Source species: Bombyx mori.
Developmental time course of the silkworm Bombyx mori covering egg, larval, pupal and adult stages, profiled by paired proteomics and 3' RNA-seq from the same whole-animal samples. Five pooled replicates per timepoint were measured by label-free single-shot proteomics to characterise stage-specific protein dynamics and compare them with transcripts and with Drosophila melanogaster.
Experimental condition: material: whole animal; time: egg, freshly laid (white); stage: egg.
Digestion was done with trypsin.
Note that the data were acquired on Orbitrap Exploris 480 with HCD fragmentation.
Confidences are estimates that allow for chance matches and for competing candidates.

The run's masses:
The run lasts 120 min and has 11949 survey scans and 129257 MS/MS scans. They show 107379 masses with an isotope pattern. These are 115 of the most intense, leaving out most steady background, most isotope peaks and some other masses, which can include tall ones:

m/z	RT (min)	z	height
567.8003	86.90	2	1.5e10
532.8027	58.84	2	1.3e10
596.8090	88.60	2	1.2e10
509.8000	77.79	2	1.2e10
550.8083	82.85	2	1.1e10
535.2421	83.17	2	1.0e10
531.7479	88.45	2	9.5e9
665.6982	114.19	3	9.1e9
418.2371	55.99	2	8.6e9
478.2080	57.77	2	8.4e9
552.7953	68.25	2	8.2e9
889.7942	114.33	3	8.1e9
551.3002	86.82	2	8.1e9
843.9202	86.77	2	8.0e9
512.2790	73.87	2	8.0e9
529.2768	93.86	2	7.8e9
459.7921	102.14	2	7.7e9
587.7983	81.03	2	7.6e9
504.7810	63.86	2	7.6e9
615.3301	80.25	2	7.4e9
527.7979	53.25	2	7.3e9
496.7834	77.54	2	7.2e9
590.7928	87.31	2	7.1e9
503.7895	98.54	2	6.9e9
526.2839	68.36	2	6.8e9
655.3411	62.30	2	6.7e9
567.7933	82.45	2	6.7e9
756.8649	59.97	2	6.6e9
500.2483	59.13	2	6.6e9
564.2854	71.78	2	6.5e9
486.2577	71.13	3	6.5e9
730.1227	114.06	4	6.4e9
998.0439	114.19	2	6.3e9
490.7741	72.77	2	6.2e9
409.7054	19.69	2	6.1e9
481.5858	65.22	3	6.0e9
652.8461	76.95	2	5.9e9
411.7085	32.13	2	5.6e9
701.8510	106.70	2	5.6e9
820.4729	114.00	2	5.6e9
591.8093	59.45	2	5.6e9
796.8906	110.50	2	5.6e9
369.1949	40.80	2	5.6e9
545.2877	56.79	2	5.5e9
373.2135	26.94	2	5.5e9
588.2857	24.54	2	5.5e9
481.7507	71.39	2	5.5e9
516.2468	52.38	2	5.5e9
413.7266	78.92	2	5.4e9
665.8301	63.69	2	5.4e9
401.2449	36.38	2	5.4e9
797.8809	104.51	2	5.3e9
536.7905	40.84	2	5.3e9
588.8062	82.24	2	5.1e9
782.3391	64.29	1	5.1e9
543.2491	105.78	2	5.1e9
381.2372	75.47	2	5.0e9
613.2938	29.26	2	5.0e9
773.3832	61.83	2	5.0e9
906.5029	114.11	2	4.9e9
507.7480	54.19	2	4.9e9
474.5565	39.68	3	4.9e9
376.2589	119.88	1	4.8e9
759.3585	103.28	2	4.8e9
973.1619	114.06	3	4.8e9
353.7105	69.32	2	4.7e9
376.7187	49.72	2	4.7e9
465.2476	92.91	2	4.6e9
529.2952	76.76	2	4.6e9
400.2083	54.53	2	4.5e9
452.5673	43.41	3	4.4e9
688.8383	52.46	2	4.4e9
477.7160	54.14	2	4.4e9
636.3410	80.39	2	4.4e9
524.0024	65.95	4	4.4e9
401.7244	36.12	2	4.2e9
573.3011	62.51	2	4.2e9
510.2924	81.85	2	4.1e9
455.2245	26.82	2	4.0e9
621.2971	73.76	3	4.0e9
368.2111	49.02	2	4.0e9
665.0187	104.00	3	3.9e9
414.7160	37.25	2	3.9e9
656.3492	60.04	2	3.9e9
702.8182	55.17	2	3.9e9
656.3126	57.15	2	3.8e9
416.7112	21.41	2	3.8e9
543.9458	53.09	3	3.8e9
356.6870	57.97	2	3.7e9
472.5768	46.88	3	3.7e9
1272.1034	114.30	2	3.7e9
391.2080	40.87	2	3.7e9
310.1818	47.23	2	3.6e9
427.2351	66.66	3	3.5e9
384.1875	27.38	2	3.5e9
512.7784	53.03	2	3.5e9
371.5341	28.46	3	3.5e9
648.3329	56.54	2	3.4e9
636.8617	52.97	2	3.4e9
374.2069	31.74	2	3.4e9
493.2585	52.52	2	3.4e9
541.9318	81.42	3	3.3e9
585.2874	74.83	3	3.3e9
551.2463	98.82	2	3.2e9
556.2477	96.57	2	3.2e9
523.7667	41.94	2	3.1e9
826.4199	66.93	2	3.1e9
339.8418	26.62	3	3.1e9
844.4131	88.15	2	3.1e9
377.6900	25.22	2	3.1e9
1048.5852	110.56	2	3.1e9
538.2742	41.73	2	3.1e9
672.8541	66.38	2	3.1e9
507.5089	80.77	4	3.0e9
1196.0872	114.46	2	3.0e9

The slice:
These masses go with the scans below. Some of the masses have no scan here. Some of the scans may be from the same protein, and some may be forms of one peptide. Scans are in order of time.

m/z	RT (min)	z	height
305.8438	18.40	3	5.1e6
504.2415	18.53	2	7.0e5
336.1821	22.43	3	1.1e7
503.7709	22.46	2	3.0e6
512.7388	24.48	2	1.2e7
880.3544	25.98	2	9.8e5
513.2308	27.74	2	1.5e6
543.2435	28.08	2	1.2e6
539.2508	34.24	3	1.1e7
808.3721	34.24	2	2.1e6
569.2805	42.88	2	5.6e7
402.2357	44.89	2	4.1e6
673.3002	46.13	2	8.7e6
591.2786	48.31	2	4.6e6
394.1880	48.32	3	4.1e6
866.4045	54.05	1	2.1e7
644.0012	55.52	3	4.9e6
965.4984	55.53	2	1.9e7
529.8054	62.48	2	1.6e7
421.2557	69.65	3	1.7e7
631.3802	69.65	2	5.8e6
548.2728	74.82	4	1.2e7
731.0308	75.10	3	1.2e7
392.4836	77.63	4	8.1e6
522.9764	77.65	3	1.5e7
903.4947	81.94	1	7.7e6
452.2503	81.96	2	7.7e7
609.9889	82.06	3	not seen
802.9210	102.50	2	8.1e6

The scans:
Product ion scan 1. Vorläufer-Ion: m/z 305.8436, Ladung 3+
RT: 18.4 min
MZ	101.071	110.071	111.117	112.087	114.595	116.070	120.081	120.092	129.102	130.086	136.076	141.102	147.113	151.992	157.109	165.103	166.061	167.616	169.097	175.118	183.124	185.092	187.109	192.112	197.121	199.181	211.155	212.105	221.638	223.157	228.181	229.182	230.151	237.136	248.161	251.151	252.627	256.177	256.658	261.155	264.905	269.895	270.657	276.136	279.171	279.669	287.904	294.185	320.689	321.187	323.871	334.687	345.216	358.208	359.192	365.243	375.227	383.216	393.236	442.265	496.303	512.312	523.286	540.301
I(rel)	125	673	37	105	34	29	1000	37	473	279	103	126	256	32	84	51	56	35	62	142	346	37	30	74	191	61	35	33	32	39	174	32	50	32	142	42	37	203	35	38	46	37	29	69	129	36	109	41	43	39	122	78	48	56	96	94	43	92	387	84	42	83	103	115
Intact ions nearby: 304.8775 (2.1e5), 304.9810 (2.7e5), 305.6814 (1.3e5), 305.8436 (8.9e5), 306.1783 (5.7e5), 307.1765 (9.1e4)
Proposed sequence: RVHFQTK (firm)
Source protein: Peroxisomal multifunctional enzyme type 2 (101745499, A0A8R2AN00)
Peak identities: 101.071 Imm-Q, 110.071 Imm-H, 112.087 Imm-R-NH3, 116.070 y(2)-NH3^2, 120.081 b(2)-NH3^2, 129.102 y(1)-H2O, 130.086 y(1)-NH3, 147.113 y(1), 197.121 b(3)^2, 228.181 a(2), 230.151 y(2)-H2O, 237.136 int(VH), 248.161 y(2), 256.177 b(2), 270.657 b(4)^2, 276.136 int(FQ), 334.687 b(5)^2, 358.208 y(3)-H2O, 359.192 y(3)-NH3, 365.243 a(3), 375.227 b(3)-H2O, 393.236 b(3), 512.312 a(4), 523.286 y(4), 540.301 b(4)

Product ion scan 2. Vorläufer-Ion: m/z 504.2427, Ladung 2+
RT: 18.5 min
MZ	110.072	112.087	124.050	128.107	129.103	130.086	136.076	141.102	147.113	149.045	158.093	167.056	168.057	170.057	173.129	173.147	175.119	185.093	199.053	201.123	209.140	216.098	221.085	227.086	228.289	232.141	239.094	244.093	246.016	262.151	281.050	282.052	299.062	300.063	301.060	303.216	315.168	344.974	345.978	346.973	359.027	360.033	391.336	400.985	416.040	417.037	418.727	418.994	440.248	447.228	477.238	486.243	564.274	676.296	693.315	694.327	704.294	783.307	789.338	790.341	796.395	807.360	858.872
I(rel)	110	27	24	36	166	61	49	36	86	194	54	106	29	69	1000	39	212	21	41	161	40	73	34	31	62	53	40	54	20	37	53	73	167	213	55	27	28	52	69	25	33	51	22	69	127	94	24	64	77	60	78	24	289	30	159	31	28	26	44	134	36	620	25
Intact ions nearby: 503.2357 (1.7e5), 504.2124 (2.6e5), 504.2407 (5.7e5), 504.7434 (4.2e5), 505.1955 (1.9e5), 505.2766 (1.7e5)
Proposed sequence: SINESTNSR (firm)
Source protein: GOLD domain-containing protein (101737070, A0A8R1WLI1)
Peak identities: 112.087 Imm-R-NH3, 158.093 y(1)-NH3, 173.129 a(2), 175.119 y(1), 201.123 b(2), 216.098 int(TN), 244.093 int(NE), 262.151 y(2), 315.168 b(3), 477.238 y(4), 564.274 y(5), 676.296 y(6)-NH3, 693.315 y(6), 790.341 y(7)-NH3, 807.360 y(7)

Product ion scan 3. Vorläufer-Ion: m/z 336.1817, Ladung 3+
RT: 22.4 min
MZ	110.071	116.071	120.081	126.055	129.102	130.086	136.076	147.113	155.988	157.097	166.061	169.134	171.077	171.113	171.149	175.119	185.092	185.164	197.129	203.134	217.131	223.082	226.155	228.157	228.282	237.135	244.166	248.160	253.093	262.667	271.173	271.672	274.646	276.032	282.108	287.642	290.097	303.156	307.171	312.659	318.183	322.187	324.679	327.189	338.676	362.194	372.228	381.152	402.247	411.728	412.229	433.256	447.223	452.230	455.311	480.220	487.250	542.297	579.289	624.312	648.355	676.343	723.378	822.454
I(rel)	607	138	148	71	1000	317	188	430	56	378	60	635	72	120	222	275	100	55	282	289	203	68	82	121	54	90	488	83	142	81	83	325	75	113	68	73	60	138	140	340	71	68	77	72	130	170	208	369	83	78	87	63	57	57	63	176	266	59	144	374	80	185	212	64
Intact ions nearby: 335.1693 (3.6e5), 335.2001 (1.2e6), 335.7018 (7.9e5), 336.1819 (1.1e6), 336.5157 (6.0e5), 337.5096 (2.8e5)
Proposed sequence: SPVVHDGAPK (firm)
Source protein: Peroxisomal multifunctional enzyme type 2 (101745499, A0A8R2AN00)
Peak identities: 110.071 Imm-H, 129.102 y(1)-H2O, 130.086 y(1)-NH3, 147.113 y(1), 157.097 a(2), 185.092 b(2), 226.155 y(2)-H2O, 244.166 y(2), 307.171 y(9)^3, 312.659 y(6)^2, 362.194 y(7)^2, 372.228 y(4), 381.152 int(HDGA), 411.728 y(8)^2, 433.256 int(PVVH), 487.250 y(5), 624.312 y(6), 723.378 y(7), 822.454 y(8)

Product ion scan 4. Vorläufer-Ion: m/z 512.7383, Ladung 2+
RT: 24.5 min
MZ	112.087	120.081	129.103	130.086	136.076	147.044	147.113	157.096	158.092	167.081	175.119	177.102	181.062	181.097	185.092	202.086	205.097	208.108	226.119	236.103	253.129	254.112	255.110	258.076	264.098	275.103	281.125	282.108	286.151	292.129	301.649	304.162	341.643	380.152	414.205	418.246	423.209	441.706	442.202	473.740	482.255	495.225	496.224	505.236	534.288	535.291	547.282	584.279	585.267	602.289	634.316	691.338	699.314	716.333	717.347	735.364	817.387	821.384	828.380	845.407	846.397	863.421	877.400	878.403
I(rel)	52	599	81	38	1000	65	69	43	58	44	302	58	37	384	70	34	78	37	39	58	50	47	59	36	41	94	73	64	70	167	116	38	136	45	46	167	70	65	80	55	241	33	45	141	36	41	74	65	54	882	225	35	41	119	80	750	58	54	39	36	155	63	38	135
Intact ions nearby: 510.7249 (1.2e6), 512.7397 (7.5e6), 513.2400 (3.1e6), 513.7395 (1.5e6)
Proposed sequence: FGGNDSSNVK (good)
Source protein: Peroxisomal multifunctional enzyme type 2 (101745499, A0A8R2AN00)
Peak identities: 120.081 Imm-F, 129.103 y(1)-H2O, 130.086 y(1)-NH3, 147.113 y(1), 177.102 a(2), 205.097 b(2), 534.288 y(5), 877.400 y(9)

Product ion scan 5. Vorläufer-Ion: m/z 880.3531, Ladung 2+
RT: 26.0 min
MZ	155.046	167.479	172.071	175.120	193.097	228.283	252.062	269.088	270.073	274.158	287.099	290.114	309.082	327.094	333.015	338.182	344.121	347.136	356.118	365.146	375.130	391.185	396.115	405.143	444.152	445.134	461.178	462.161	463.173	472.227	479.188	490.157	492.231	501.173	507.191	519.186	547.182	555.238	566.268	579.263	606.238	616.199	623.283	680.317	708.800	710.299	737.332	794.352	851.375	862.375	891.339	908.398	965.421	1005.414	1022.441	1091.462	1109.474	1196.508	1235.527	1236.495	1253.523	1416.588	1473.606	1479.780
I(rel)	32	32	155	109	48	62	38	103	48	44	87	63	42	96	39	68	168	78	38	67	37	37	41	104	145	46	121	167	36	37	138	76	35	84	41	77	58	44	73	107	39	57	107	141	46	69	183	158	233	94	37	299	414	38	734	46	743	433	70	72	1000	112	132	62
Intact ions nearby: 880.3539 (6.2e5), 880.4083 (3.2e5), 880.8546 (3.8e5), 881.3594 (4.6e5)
Proposed sequence: NGDGYGSSGGGGGGGGGGNYR (firm)
Source protein: RRM domain-containing protein (733137, A0A8R2G9Y2)
Peak identities: 155.046 b(2)-NH3, 172.071 b(2), 175.120 y(1), 269.088 b(3)-H2O, 270.073 b(3)-NH3, 287.099 b(3), 327.094 b(4)-NH3, 338.182 y(2), 344.121 b(4), 365.146 int(GYGS), 479.188 a(5), 490.157 b(5)-NH3, 507.191 b(5), 547.182 b(6)-NH3, 555.238 y(14)^2, 566.268 y(5), 623.283 y(6), 680.317 y(7), 708.800 y(17)^2, 737.332 y(8), 794.352 y(9), 851.375 y(10), 908.398 y(11), 965.421 y(12), 1005.414 y(13)-NH3, 1022.441 y(13), 1091.462 y(14)-H2O, 1109.474 y(14), 1196.508 y(15), 1235.527 y(16)-H2O, 1236.495 y(16)-NH3, 1253.523 y(16), 1416.588 y(17), 1473.606 y(18)

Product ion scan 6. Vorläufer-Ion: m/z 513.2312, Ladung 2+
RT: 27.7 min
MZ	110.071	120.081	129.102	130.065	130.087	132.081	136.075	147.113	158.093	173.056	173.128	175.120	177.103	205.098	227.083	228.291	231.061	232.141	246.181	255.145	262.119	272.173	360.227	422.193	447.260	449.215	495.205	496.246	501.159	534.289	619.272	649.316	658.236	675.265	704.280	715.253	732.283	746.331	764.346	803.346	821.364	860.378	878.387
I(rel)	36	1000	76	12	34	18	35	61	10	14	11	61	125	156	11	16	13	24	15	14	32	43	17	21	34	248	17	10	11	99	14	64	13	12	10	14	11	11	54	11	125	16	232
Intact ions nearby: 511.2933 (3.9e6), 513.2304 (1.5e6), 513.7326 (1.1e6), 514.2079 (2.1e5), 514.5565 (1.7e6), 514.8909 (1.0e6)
Relative to scan 4, the neutral mass is about 0.99 Da heavier. Shared peaks include that scan's b(2), y(1) and y(5). Moved by the same mass: that scan's y(9) to 878.387.
Proposed sequence: FGGN(deam)DSSNVK (firm)
Source protein: Peroxisomal multifunctional enzyme type 2 (101745499, A0A8R2AN00)
Peak identities: 120.081 Imm-F, 129.102 y(1)-H2O, 130.087 y(1)-NH3, 147.113 y(1), 173.056 int(GN(deam)), 177.103 a(2), 205.098 b(2), 231.061 int(N(deam)D), 246.181 y(2), 262.119 b(3), 360.227 y(3), 447.260 y(4), 534.289 y(5), 649.316 y(6), 746.331 y(7)-H2O, 764.346 y(7), 803.346 y(8)-H2O, 821.364 y(8), 860.378 y(9)-H2O, 878.387 y(9)

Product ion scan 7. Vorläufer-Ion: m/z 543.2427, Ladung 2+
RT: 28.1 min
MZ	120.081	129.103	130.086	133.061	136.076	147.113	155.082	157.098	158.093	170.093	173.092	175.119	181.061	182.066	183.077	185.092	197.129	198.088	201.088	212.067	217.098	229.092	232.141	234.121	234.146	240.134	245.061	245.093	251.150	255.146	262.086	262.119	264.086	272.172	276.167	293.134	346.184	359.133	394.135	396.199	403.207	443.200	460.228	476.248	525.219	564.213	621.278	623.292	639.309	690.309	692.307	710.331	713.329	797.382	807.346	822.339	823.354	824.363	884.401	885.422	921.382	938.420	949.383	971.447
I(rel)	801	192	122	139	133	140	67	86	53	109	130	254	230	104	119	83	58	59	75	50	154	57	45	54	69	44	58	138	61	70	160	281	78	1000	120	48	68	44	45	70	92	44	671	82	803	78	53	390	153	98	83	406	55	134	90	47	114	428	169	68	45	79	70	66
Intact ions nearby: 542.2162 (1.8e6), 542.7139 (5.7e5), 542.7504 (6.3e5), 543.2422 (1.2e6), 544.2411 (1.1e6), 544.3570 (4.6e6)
Proposed sequence: FNNSYGGGGGR (firm)
Source protein: RRM domain-containing protein (733137, A0A8R2G9Y2)
Peak identities: 120.081 Imm-F, 136.076 Imm-Y, 158.093 y(1)-NH3, 175.119 y(1), 229.092 int(NN), 232.141 y(2), 234.121 a(2), 245.093 b(2)-NH3, 262.119 b(2), 346.184 y(4), 359.133 b(3)-NH3, 403.207 y(5), 443.200 y(6)-NH3, 460.228 y(6), 623.292 y(7), 692.307 y(8)-H2O, 807.346 y(9)-NH3, 824.363 y(9), 921.382 y(10)-NH3

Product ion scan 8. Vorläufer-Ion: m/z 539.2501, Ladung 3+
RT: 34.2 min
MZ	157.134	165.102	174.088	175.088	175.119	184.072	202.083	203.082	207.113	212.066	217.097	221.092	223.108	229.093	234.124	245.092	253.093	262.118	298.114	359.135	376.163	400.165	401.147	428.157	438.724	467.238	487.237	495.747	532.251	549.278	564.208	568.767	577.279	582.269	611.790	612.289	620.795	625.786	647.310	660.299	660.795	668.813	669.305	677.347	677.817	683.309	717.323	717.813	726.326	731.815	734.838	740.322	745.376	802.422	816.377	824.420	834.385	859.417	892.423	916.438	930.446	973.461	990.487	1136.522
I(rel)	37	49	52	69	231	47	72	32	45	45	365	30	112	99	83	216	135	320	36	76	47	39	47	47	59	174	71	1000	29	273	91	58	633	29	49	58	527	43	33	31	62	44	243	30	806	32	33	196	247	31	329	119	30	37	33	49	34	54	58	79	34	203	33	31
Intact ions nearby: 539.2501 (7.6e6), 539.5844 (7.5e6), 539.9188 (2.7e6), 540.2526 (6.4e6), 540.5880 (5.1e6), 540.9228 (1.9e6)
Relative to scan 7, this peptide measures about 530.26 Da heavier. Recurring here: that scan's b(2) and y(1). Shifted by that mass: that scan's y(6) to 990.487 (y(10) here).
Proposed sequence: FNNSYGGGGGRPYNR (firm)
Source protein: RRM domain-containing protein (733137, A0A8R2G9Y2)
Peak identities: 174.088 int(NS-CO), 175.119 y(1), 184.072 int(NS-H2O), 202.083 int(NS), 221.092 int(YG), 229.093 int(NN), 234.124 a(2), 245.092 b(2)-NH3, 262.118 b(2), 359.135 b(3)-NH3, 376.163 b(3), 438.724 y(8)^2, 467.238 y(9)^2, 487.237 y(10)-NH3^2, 495.747 y(10)^2, 532.251 y(4)-NH3, 549.278 y(4), 568.767 y(11)-NH3^2, 577.279 y(11)^2, 611.790 y(12)-H2O^2, 612.289 y(12)-H2O^2 13C, 620.795 y(12)^2, 668.813 y(13)-H2O^2, 669.305 y(13)-NH3^2, 677.817 y(13)^2, 726.326 y(14)-NH3^2, 734.838 y(14)^2, 745.376 y(6)-NH3, 859.417 y(8)-NH3, 916.438 y(9)-NH3, 973.461 y(10)-NH3, 990.487 y(10), 1136.522 y(11)-NH3

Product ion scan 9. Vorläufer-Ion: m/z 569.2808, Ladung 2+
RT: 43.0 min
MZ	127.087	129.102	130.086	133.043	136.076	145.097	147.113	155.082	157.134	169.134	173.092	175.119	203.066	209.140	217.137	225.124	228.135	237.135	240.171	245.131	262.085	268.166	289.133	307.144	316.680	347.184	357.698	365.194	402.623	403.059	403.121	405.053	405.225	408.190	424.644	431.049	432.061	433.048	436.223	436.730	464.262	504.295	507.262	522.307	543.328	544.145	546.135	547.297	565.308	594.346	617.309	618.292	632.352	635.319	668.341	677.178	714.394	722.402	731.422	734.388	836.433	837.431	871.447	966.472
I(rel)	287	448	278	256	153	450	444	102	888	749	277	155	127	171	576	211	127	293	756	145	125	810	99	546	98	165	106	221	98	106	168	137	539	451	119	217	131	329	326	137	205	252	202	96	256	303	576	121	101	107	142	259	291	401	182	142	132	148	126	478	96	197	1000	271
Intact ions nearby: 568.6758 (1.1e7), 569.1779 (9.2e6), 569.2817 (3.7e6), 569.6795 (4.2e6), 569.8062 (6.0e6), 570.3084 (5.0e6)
Proposed sequence: TAEDQAALYR (good)
Source protein: Peroxisomal multifunctional enzyme type 2 (101745499, A0A8R2AN00)
Peak identities: 136.076 Imm-Y, 145.097 a(2), 155.082 b(2)-H2O, 173.092 b(2), 175.119 y(1), 504.295 y(4)-H2O, 522.307 y(4), 836.433 y(7)

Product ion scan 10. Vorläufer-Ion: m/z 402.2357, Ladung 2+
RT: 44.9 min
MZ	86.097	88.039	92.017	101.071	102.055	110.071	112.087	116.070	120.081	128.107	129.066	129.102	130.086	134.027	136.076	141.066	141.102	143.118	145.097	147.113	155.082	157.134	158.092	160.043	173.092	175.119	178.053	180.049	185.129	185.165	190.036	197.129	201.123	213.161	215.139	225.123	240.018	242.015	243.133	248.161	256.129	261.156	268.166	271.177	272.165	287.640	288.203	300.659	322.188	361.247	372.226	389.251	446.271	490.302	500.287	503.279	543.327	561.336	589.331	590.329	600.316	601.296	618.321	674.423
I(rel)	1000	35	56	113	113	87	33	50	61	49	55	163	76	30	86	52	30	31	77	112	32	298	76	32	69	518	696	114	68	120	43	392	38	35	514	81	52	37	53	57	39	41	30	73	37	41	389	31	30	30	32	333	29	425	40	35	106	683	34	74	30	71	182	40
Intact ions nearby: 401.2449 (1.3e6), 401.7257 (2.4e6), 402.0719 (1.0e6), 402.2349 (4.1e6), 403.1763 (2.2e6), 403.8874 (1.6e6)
Proposed sequence: ELATTLR (firm)
Source protein: GOLD domain-containing protein (101737070, A0A8R1WLI1)
Peak identities: 86.097 Imm-L/I, 102.055 a(1), 112.087 Imm-R-NH3, 145.097 int(AT-CO), 155.082 int(AT-H2O), 157.134 int(LA-CO), 158.092 y(1)-NH3, 173.092 int(AT), 175.119 y(1), 185.129 int(LA), 215.139 a(2), 225.123 b(2)-H2O, 243.133 b(2), 271.177 y(2)-NH3, 272.165 y(5)-H2O^2, 288.203 y(2), 372.226 y(3)-NH3, 389.251 y(3), 490.302 y(4), 543.327 y(5)-H2O, 561.336 y(5), 674.423 y(6)

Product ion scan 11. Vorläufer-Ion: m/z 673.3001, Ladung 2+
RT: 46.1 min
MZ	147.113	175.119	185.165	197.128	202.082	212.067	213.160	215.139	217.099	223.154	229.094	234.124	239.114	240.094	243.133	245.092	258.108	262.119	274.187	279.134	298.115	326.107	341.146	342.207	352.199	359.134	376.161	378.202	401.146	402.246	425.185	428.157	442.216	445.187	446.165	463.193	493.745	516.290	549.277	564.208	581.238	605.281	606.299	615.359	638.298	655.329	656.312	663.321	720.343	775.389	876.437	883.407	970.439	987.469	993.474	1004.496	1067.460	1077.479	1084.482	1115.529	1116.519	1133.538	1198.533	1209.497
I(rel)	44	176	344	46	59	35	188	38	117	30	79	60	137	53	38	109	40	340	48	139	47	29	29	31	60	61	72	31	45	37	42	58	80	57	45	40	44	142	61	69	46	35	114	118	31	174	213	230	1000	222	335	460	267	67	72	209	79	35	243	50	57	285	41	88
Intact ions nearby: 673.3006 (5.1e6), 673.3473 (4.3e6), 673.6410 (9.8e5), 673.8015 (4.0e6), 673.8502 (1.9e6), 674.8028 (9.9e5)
Against scan 7, this peptide measures about 260.11 Da heavier. Recurring here: scan 7's b(2). Moved by the same mass: scan 7's y(4) to 606.299 (y(6) here), y(5) to 663.321 (y(7) here), y(6) to 720.343 (y(8) here), y(7) to 883.407 (y(9) here), y(9) to 1084.482 (y(11) here).
Proposed sequence: FNNSYGGGGGRPY (firm)
Source protein: RRM domain-containing protein (733137, A0A8R2G9Y2)
Peak identities: 202.082 int(NS), 229.094 int(NN), 234.124 a(2), 245.092 b(2)-NH3, 262.119 b(2), 279.134 y(2), 359.134 b(3)-NH3, 376.161 b(3), 445.187 b(4)-H2O, 446.165 b(4)-NH3, 463.193 b(4), 549.277 y(5), 606.299 y(6), 663.321 y(7), 720.343 y(8), 883.407 y(9), 970.439 y(10), 1067.460 b(11), 1084.482 y(11), 1198.533 y(12)

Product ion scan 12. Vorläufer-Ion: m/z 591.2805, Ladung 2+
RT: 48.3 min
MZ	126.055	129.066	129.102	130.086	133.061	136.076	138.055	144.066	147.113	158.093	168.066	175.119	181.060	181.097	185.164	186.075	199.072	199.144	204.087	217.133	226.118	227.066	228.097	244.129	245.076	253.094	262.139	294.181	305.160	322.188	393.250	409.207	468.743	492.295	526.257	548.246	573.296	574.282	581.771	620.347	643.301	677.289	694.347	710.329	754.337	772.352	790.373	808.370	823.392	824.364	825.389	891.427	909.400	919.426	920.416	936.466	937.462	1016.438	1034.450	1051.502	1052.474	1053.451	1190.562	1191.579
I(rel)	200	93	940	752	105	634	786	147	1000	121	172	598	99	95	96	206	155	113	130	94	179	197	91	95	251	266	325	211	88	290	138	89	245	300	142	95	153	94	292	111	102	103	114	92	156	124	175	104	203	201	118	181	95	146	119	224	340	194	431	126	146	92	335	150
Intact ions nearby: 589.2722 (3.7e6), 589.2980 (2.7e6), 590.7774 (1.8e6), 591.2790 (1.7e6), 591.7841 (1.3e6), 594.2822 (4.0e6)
Proposed sequence: EDLEREFDK with an M+1 precursor (firm)
Source protein: RRM domain-containing protein (733137, A0A8R2G9Y2)
Peak identities: 129.102 y(1)-H2O, 130.086 y(1)-NH3, 147.113 y(1), 227.066 b(2)-H2O, 244.129 y(2)-H2O, 245.076 b(2), 262.139 y(2), 409.207 y(3), 468.743 y(7)^2, 526.257 y(8)^2, 548.246 int(REFD), 581.771 precursor-H2O^2, 643.301 b(5), 694.347 y(5), 754.337 b(6)-H2O, 772.352 b(6), 823.392 y(6), 919.426 b(7), 936.466 y(7), 937.462 y(7) 13C, 1016.438 b(8)-H2O, 1034.450 b(8), 1051.502 y(8)

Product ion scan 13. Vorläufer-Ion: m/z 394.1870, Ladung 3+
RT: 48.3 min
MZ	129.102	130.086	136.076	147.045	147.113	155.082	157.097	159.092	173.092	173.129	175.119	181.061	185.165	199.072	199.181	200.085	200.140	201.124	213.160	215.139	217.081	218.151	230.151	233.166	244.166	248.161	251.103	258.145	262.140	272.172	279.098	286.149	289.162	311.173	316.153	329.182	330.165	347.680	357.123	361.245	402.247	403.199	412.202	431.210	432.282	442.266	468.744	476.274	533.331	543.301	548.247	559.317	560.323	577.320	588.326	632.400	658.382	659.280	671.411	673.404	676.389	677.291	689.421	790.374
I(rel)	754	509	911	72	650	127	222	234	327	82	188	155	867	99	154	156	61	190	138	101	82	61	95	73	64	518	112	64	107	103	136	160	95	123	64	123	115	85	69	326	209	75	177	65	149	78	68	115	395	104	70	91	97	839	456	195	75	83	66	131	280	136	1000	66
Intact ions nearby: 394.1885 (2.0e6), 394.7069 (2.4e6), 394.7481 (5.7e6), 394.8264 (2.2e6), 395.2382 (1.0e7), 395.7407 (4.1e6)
Proposed sequence: EDLEREFDK (good)
Source protein: RRM domain-containing protein (733137, A0A8R2G9Y2)
Peak identities: 129.102 y(1)-H2O, 130.086 y(1)-NH3, 147.113 y(1), 217.081 a(2), 262.140 y(2), 330.165 a(3), 347.680 y(5)^2, 403.199 y(6)-H2O^2, 412.202 y(6)^2, 468.744 y(7)^2

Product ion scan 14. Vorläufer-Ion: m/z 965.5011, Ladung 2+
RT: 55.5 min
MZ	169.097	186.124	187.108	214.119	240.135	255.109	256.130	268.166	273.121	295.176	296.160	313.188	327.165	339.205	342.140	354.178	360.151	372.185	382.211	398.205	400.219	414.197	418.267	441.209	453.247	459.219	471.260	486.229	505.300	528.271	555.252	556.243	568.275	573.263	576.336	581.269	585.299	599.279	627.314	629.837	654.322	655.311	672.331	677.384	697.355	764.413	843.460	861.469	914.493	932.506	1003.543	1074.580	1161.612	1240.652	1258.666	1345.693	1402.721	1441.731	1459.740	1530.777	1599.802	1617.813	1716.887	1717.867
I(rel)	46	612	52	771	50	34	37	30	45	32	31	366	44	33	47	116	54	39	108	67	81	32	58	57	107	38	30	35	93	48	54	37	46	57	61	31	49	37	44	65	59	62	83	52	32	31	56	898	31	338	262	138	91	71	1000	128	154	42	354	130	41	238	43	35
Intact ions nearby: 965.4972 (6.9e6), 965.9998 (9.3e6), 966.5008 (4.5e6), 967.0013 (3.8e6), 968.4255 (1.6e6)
Proposed sequence: NVVSAGGSPSAAAPSTASGTLK (firm)
Source protein: Peroxisomal multifunctional enzyme type 2 (101745499, A0A8R2AN00)
Peak identities: 169.097 int(AP), 186.124 a(2), 187.108 int(VS), 214.119 b(2), 240.135 int(AAP), 256.130 int(PSA), 273.121 int(SAGG), 295.176 b(3)-H2O, 296.160 b(3)-NH3, 313.188 b(3), 327.165 int(PSAA), 382.211 b(4)-H2O, 398.205 int(PSAAA), 400.219 b(4), 418.267 y(4), 453.247 b(5)-H2O, 471.260 b(5), 505.300 y(5), 568.275 b(7)-NH3, 576.336 y(6), 585.299 b(7), 629.837 y(14)^2, 654.322 b(8)-H2O, 655.311 b(8)-NH3, 672.331 b(8), 677.384 y(7), 764.413 y(8), 843.460 y(9)-H2O, 861.469 y(9), 914.493 y(10)-H2O, 932.506 y(10), 1003.543 y(11), 1074.580 y(12), 1161.612 y(13), 1240.652 y(14)-H2O, 1258.666 y(14), 1345.693 y(15), 1402.721 y(16), 1441.731 y(17)-H2O, 1459.740 y(17), 1530.777 y(18), 1599.802 y(19)-H2O, 1617.813 y(19), 1716.887 y(20)

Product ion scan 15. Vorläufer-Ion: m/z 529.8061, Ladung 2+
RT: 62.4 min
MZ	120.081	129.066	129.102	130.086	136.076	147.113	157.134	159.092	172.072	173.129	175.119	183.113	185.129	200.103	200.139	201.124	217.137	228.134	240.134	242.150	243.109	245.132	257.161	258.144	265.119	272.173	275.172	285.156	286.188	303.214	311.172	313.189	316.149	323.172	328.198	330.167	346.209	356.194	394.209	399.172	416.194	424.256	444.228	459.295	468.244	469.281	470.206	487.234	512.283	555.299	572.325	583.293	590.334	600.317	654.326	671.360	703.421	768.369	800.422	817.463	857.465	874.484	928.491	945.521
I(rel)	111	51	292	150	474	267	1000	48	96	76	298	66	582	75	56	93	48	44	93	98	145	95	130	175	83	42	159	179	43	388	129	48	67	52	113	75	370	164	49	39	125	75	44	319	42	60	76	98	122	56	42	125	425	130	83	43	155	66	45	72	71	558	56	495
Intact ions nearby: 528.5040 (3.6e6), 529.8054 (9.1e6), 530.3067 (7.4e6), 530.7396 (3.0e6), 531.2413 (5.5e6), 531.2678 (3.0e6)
Proposed sequence: IAGNIMLAQK (firm)
Source protein: Peroxisomal multifunctional enzyme type 2 (101745499, A0A8R2AN00)
Peak identities: 129.066 int(AG), 129.102 y(1)-H2O, 130.086 y(1)-NH3, 147.113 y(1), 157.134 a(2), 172.072 int(GN), 185.129 b(2), 200.103 int(AQ), 200.139 int(NI-CO), 217.137 int(IM-CO), 228.134 int(NI), 242.150 b(3), 243.109 int(AGN), 245.132 int(IM), 257.161 y(2)-H2O, 258.144 y(2)-NH3, 275.172 y(2), 285.156 int(GNI), 313.189 int(LAQ), 328.198 y(3)-H2O, 346.209 y(3), 356.194 b(4), 444.228 int(MLAQ), 459.295 y(4), 469.281 b(5), 572.325 a(6), 583.293 b(6)-NH3, 590.334 y(5), 600.317 b(6), 703.421 y(6), 817.463 y(7), 857.465 y(8)-NH3, 874.484 y(8), 928.491 y(9)-NH3, 945.521 y(9)

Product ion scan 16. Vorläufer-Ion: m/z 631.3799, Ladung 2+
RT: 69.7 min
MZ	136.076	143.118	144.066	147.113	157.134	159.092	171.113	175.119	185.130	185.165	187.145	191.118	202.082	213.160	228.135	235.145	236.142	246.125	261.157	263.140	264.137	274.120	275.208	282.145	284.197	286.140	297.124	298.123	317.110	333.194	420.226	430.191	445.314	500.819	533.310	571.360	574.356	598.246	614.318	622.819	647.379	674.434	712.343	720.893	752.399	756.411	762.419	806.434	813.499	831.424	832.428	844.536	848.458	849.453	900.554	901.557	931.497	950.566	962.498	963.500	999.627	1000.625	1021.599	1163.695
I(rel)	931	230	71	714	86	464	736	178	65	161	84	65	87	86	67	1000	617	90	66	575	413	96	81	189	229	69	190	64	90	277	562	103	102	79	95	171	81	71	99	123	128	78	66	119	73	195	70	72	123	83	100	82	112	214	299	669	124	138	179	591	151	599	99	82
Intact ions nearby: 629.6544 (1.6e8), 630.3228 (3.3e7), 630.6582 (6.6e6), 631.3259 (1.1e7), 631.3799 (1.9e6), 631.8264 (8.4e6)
Proposed sequence: VYVGGLVEGIKK (firm)
Source protein: RRM domain-containing protein (733137, A0A8R2G9Y2)
Peak identities: 136.076 Imm-Y, 147.113 y(1), 228.135 int(GGL), 235.145 a(2), 263.140 b(2), 275.208 y(2), 286.140 int(VEG), 445.314 y(4), 574.356 y(5), 900.554 y(9), 999.627 y(10)

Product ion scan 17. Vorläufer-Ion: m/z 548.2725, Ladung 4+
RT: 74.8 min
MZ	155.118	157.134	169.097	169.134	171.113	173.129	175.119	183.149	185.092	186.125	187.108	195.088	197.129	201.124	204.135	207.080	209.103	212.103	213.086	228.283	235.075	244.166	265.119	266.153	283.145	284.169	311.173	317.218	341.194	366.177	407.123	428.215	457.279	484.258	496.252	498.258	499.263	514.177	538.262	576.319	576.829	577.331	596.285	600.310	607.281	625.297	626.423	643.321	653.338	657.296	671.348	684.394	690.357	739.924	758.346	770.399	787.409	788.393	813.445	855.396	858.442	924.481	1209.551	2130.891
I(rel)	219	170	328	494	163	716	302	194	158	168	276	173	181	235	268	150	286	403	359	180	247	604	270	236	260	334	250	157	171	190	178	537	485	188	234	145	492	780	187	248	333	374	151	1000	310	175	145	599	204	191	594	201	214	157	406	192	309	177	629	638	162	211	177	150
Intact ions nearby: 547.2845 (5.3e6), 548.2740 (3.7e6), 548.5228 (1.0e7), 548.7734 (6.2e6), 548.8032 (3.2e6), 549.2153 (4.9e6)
Proposed sequence: M(ox)SGDLNPLHIDPNVATASGHK (good)
Source protein: Peroxisomal multifunctional enzyme type 2 (101745499, A0A8R2AN00)
Peak identities: 207.080 a(2), 235.075 b(2), 284.169 y(2), 311.173 int(PNV), 341.194 y(3), 366.177 int(HID), 407.123 b(4), 499.263 y(5), 600.310 y(6), 653.338 y(7)-H2O, 671.348 y(7), 770.399 y(15)-NH3^2, 1209.551 b(11)

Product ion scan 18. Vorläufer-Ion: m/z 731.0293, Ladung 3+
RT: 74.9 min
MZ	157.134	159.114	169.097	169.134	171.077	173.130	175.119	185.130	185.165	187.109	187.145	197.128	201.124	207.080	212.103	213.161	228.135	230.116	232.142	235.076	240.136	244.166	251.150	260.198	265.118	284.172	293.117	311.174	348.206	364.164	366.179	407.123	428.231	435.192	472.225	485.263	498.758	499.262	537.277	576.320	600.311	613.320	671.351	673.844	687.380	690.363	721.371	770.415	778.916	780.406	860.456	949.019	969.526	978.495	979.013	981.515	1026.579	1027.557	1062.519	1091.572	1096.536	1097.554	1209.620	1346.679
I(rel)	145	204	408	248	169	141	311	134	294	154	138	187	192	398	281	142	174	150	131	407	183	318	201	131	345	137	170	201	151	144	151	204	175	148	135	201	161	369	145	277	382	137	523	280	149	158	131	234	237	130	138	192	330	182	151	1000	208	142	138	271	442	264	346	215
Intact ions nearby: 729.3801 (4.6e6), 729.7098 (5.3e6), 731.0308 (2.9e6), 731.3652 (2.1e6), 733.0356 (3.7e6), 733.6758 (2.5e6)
Proposed sequence: M(ox)SGDLNPLHIDPNVATASGHK with an M+1 precursor (firm)
Source protein: Peroxisomal multifunctional enzyme type 2 (101745499, A0A8R2AN00)
Peak identities: 171.077 b(2)-CH4SO, 207.080 a(2), 235.076 b(2), 284.172 y(2), 311.174 int(PNV), 348.206 int(PLH), 366.179 int(HID), 407.123 b(4), 428.231 y(4), 499.262 y(5), 600.311 y(6), 671.351 y(7), 673.844 y(13)^2, 721.371 y(14)-H2O^2, 770.415 y(8), 778.916 y(15)^2, 978.495 y(19)^2, 981.515 y(10), 1096.536 y(11), 1209.620 y(12), 1346.679 y(13)

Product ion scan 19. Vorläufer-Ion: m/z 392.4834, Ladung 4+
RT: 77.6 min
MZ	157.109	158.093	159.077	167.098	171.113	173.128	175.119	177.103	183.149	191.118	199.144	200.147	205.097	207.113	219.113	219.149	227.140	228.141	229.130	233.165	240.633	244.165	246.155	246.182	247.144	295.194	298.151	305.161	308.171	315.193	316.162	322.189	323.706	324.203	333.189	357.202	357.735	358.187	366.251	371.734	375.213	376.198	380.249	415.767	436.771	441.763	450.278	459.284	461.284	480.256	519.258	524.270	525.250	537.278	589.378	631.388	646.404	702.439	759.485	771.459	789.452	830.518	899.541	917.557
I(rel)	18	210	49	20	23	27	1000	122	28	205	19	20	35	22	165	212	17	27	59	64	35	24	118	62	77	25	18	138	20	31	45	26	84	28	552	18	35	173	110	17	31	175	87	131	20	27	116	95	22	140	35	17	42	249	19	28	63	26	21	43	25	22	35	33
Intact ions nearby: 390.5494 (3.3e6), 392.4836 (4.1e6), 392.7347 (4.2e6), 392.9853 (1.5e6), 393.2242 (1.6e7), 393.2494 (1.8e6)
Proposed sequence: KPILHGLASLGFSAR (firm)
Source protein: Peroxisomal multifunctional enzyme type 2 (101745499, A0A8R2AN00)
Peak identities: 157.109 y(1)-H2O, 158.093 y(1)-NH3, 159.077 int(AS), 167.098 y(3)^2, 171.113 int(GL), 175.119 y(1), 177.103 int(GF-CO), 205.097 int(GF), 229.130 y(2)-NH3, 240.633 y(4)^2, 246.155 y(2), 295.194 b(5)^2, 308.171 int(LHG), 315.193 b(6)-NH3^2, 316.162 y(3)-NH3, 323.706 b(6)^2, 333.189 y(3), 371.734 b(7)-NH3^2, 380.249 b(7)^2, 415.767 b(8)^2, 450.278 b(9)-H2O^2, 459.284 b(9)^2, 461.284 int(PILH), 480.256 y(4), 537.278 y(5), 589.378 b(5), 646.404 b(6), 759.485 b(7), 830.518 b(8), 899.541 b(9)-H2O, 917.557 b(9)

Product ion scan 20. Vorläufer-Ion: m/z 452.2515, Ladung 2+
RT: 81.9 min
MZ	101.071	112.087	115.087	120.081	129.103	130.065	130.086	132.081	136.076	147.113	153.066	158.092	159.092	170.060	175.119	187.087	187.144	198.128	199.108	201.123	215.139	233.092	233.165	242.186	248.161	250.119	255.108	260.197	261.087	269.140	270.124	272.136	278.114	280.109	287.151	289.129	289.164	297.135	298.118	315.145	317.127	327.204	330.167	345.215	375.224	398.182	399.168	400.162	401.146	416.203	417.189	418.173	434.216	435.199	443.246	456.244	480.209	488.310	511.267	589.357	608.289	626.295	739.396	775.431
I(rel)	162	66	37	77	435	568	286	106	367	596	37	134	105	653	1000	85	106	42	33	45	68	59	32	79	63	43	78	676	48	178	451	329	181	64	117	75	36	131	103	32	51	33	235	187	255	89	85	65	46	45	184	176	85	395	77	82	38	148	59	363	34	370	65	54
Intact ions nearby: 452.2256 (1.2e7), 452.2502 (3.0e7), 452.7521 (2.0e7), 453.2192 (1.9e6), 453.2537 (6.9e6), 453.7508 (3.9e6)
Proposed sequence: QWTLDLK (firm)
Source protein: Peroxisomal multifunctional enzyme type 2 (101745499, A0A8R2AN00)
Peak identities: 101.071 a(1), 129.103 y(1)-H2O, 130.086 y(1)-NH3, 147.113 y(1), 159.092 Imm-W, 242.186 y(2)-H2O, 260.197 y(2), 287.151 a(2), 297.135 b(2)-H2O, 298.118 b(2)-NH3, 315.145 b(2), 330.167 int(TLD), 375.224 y(3), 398.182 b(3)-H2O, 399.168 b(3)-NH3, 443.246 precursor-H2O^2, 488.310 y(4), 511.267 b(4)-H2O, 589.357 y(5), 626.295 b(5)-H2O, 775.431 y(6)

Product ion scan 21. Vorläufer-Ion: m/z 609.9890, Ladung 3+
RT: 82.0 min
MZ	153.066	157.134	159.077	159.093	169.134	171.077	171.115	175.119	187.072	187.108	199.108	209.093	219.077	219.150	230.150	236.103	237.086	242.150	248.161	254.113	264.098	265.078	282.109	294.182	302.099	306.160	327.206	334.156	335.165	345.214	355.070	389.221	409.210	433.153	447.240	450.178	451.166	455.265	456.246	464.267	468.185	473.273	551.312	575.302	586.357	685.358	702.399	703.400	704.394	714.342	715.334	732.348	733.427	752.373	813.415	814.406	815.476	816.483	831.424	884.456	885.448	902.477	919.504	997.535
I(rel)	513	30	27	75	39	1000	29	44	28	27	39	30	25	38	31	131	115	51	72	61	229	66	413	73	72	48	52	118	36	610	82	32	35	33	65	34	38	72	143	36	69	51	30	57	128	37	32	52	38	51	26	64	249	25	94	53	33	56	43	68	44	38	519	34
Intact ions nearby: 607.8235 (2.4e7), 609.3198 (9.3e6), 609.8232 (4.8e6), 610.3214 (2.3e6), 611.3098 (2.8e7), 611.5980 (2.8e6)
Proposed sequence: TKETGNTVIAGAYIDFK (good)
Source protein: Peroxisomal multifunctional enzyme type 2 (101745499, A0A8R2AN00)
Peak identities: 230.150 b(2), 294.182 y(2), 409.210 y(3), 685.358 y(5), 714.342 b(7)-H2O, 715.334 b(7)-NH3, 732.348 b(7), 813.415 y(7), 831.424 b(8), 884.456 y(8), 997.535 y(9)

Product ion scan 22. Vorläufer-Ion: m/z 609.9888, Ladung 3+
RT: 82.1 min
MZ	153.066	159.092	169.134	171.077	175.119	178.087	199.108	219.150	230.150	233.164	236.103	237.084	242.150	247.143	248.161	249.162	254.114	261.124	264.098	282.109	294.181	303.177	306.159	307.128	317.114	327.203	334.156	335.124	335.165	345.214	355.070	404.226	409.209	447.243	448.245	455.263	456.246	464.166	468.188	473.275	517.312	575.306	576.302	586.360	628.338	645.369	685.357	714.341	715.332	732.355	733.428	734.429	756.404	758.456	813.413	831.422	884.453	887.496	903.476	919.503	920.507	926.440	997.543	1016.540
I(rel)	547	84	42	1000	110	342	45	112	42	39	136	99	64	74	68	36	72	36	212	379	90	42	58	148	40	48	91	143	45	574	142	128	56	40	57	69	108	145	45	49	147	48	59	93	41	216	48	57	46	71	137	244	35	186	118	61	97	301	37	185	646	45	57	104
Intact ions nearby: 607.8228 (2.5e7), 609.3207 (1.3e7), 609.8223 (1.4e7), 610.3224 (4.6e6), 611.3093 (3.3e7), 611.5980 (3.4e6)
The same precursor as scan 21 and at about the same time. Recurring here: scan 21's b(7), b(8), y(2), y(3), y(5), y(7), y(8) and y(9).
Proposed sequence: TKETGNTVIAGAYIDFK (good)
Source protein: Peroxisomal multifunctional enzyme type 2 (101745499, A0A8R2AN00)
Peak identities: 230.150 b(2), 294.181 y(2), 409.209 y(3), 685.357 y(5), 714.341 b(7)-H2O, 715.332 b(7)-NH3, 732.355 b(7), 813.413 y(7), 831.422 b(8), 884.453 y(8), 997.543 y(9)

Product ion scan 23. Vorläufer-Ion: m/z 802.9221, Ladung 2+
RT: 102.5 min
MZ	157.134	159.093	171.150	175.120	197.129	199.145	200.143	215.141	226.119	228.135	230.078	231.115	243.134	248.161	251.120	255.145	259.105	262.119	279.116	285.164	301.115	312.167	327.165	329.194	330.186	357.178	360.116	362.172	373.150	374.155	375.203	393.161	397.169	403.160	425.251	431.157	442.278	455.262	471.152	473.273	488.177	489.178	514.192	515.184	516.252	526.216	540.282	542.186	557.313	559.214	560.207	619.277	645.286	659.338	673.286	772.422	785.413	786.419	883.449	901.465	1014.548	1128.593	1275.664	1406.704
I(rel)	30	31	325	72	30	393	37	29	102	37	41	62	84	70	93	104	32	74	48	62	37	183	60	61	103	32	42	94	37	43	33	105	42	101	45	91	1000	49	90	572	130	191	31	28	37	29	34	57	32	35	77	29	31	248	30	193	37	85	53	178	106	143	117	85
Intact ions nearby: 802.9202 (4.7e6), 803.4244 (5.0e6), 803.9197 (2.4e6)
Proposed sequence: VVMFNLEIGEPQTK (firm)
Source protein: GOLD domain-containing protein (101737070, A0A8R1WLI1)
Peak identities: 171.150 a(2), 199.145 b(2), 215.141 int(LE-CO), 226.119 int(PQ), 228.135 int(NL), 231.115 int(VM), 243.134 int(LE), 248.161 y(2), 251.120 int(MF-CO), 262.119 int(FN), 279.116 int(MF), 327.165 int(PQT), 330.186 b(3), 357.178 int(NLE), 375.203 int(FNL), 393.161 int(MFN), 455.262 y(4)-H2O, 473.273 y(4), 659.338 y(6), 772.422 y(7), 883.449 y(8)-H2O, 901.465 y(8), 1014.548 y(9), 1128.593 y(10), 1275.664 y(11), 1406.704 y(12)

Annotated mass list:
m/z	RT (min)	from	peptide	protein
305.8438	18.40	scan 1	RVHFQTK	Peroxisomal multifunctional enzyme type 2 (A0A8R2AN00)
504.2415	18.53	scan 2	SINESTNSR	GOLD domain-containing protein (A0A8R1WLI1)
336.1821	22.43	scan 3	SPVVHDGAPK	Peroxisomal multifunctional enzyme type 2 (A0A8R2AN00)
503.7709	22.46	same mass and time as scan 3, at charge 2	SPVVHDGAPK	Peroxisomal multifunctional enzyme type 2 (A0A8R2AN00)
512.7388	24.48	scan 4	FGGNDSSNVK	Peroxisomal multifunctional enzyme type 2 (A0A8R2AN00)
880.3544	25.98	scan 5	NGDGYGSSGGGGGGGGGGNYR	RRM domain-containing protein (A0A8R2G9Y2)
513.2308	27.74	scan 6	FGGN(deam)DSSNVK	Peroxisomal multifunctional enzyme type 2 (A0A8R2AN00)
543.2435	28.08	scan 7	FNNSYGGGGGR	RRM domain-containing protein (A0A8R2G9Y2)
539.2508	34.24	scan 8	FNNSYGGGGGRPYNR	RRM domain-containing protein (A0A8R2G9Y2)
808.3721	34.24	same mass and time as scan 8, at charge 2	FNNSYGGGGGRPYNR	RRM domain-containing protein (A0A8R2G9Y2)
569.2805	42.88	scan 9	TAEDQAALYR	Peroxisomal multifunctional enzyme type 2 (A0A8R2AN00)
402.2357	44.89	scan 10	ELATTLR	GOLD domain-containing protein (A0A8R1WLI1)
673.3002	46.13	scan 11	FNNSYGGGGGRPY	RRM domain-containing protein (A0A8R2G9Y2)
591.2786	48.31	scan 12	EDLEREFDK with an M+1 precursor	RRM domain-containing protein (A0A8R2G9Y2)
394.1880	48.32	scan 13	EDLEREFDK	RRM domain-containing protein (A0A8R2G9Y2)
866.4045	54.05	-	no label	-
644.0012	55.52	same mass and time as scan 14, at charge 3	NVVSAGGSPSAAAPSTASGTLK	Peroxisomal multifunctional enzyme type 2 (A0A8R2AN00)
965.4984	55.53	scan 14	NVVSAGGSPSAAAPSTASGTLK	Peroxisomal multifunctional enzyme type 2 (A0A8R2AN00)
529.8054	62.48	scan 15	IAGNIMLAQK	Peroxisomal multifunctional enzyme type 2 (A0A8R2AN00)
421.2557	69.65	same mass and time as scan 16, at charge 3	VYVGGLVEGIKK	RRM domain-containing protein (A0A8R2G9Y2)
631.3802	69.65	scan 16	VYVGGLVEGIKK	RRM domain-containing protein (A0A8R2G9Y2)
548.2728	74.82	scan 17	M(ox)SGDLNPLHIDPNVATASGHK	Peroxisomal multifunctional enzyme type 2 (A0A8R2AN00)
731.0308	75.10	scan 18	M(ox)SGDLNPLHIDPNVATASGHK with an M+1 precursor	Peroxisomal multifunctional enzyme type 2 (A0A8R2AN00)
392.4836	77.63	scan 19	KPILHGLASLGFSAR	Peroxisomal multifunctional enzyme type 2 (A0A8R2AN00)
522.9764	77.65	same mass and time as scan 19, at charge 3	KPILHGLASLGFSAR	Peroxisomal multifunctional enzyme type 2 (A0A8R2AN00)
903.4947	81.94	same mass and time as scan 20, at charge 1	QWTLDLK	Peroxisomal multifunctional enzyme type 2 (A0A8R2AN00)
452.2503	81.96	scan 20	QWTLDLK	Peroxisomal multifunctional enzyme type 2 (A0A8R2AN00)
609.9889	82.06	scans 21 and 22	TKETGNTVIAGAYIDFK	Peroxisomal multifunctional enzyme type 2 (A0A8R2AN00)
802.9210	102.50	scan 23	VVMFNLEIGEPQTK	GOLD domain-containing protein (A0A8R1WLI1)

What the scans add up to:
- Scans 1, 3, 4, 6, 9, 14, 15, 17, 18, 19, 20, 21 and 22: 10 peptides of Peroxisomal multifunctional enzyme type 2 (101745499, A0A8R2AN00). These scans cover residues 480-525, 531-540, 566-611, 650-666 and 702-711 of its 722 residues.
- Scans 2, 10 and 23: 3 peptides of GOLD domain-containing protein (101737070, A0A8R1WLI1). These scans cover residues 108-121, 139-145 and 163-171 of its 204 residues.
- Scans 5, 7, 8, 11, 12, 13 and 16: 6 peptides of RRM domain-containing protein (733137, A0A8R2G9Y2). These scans cover residues 8-28 and 110-145 of its 153 residues.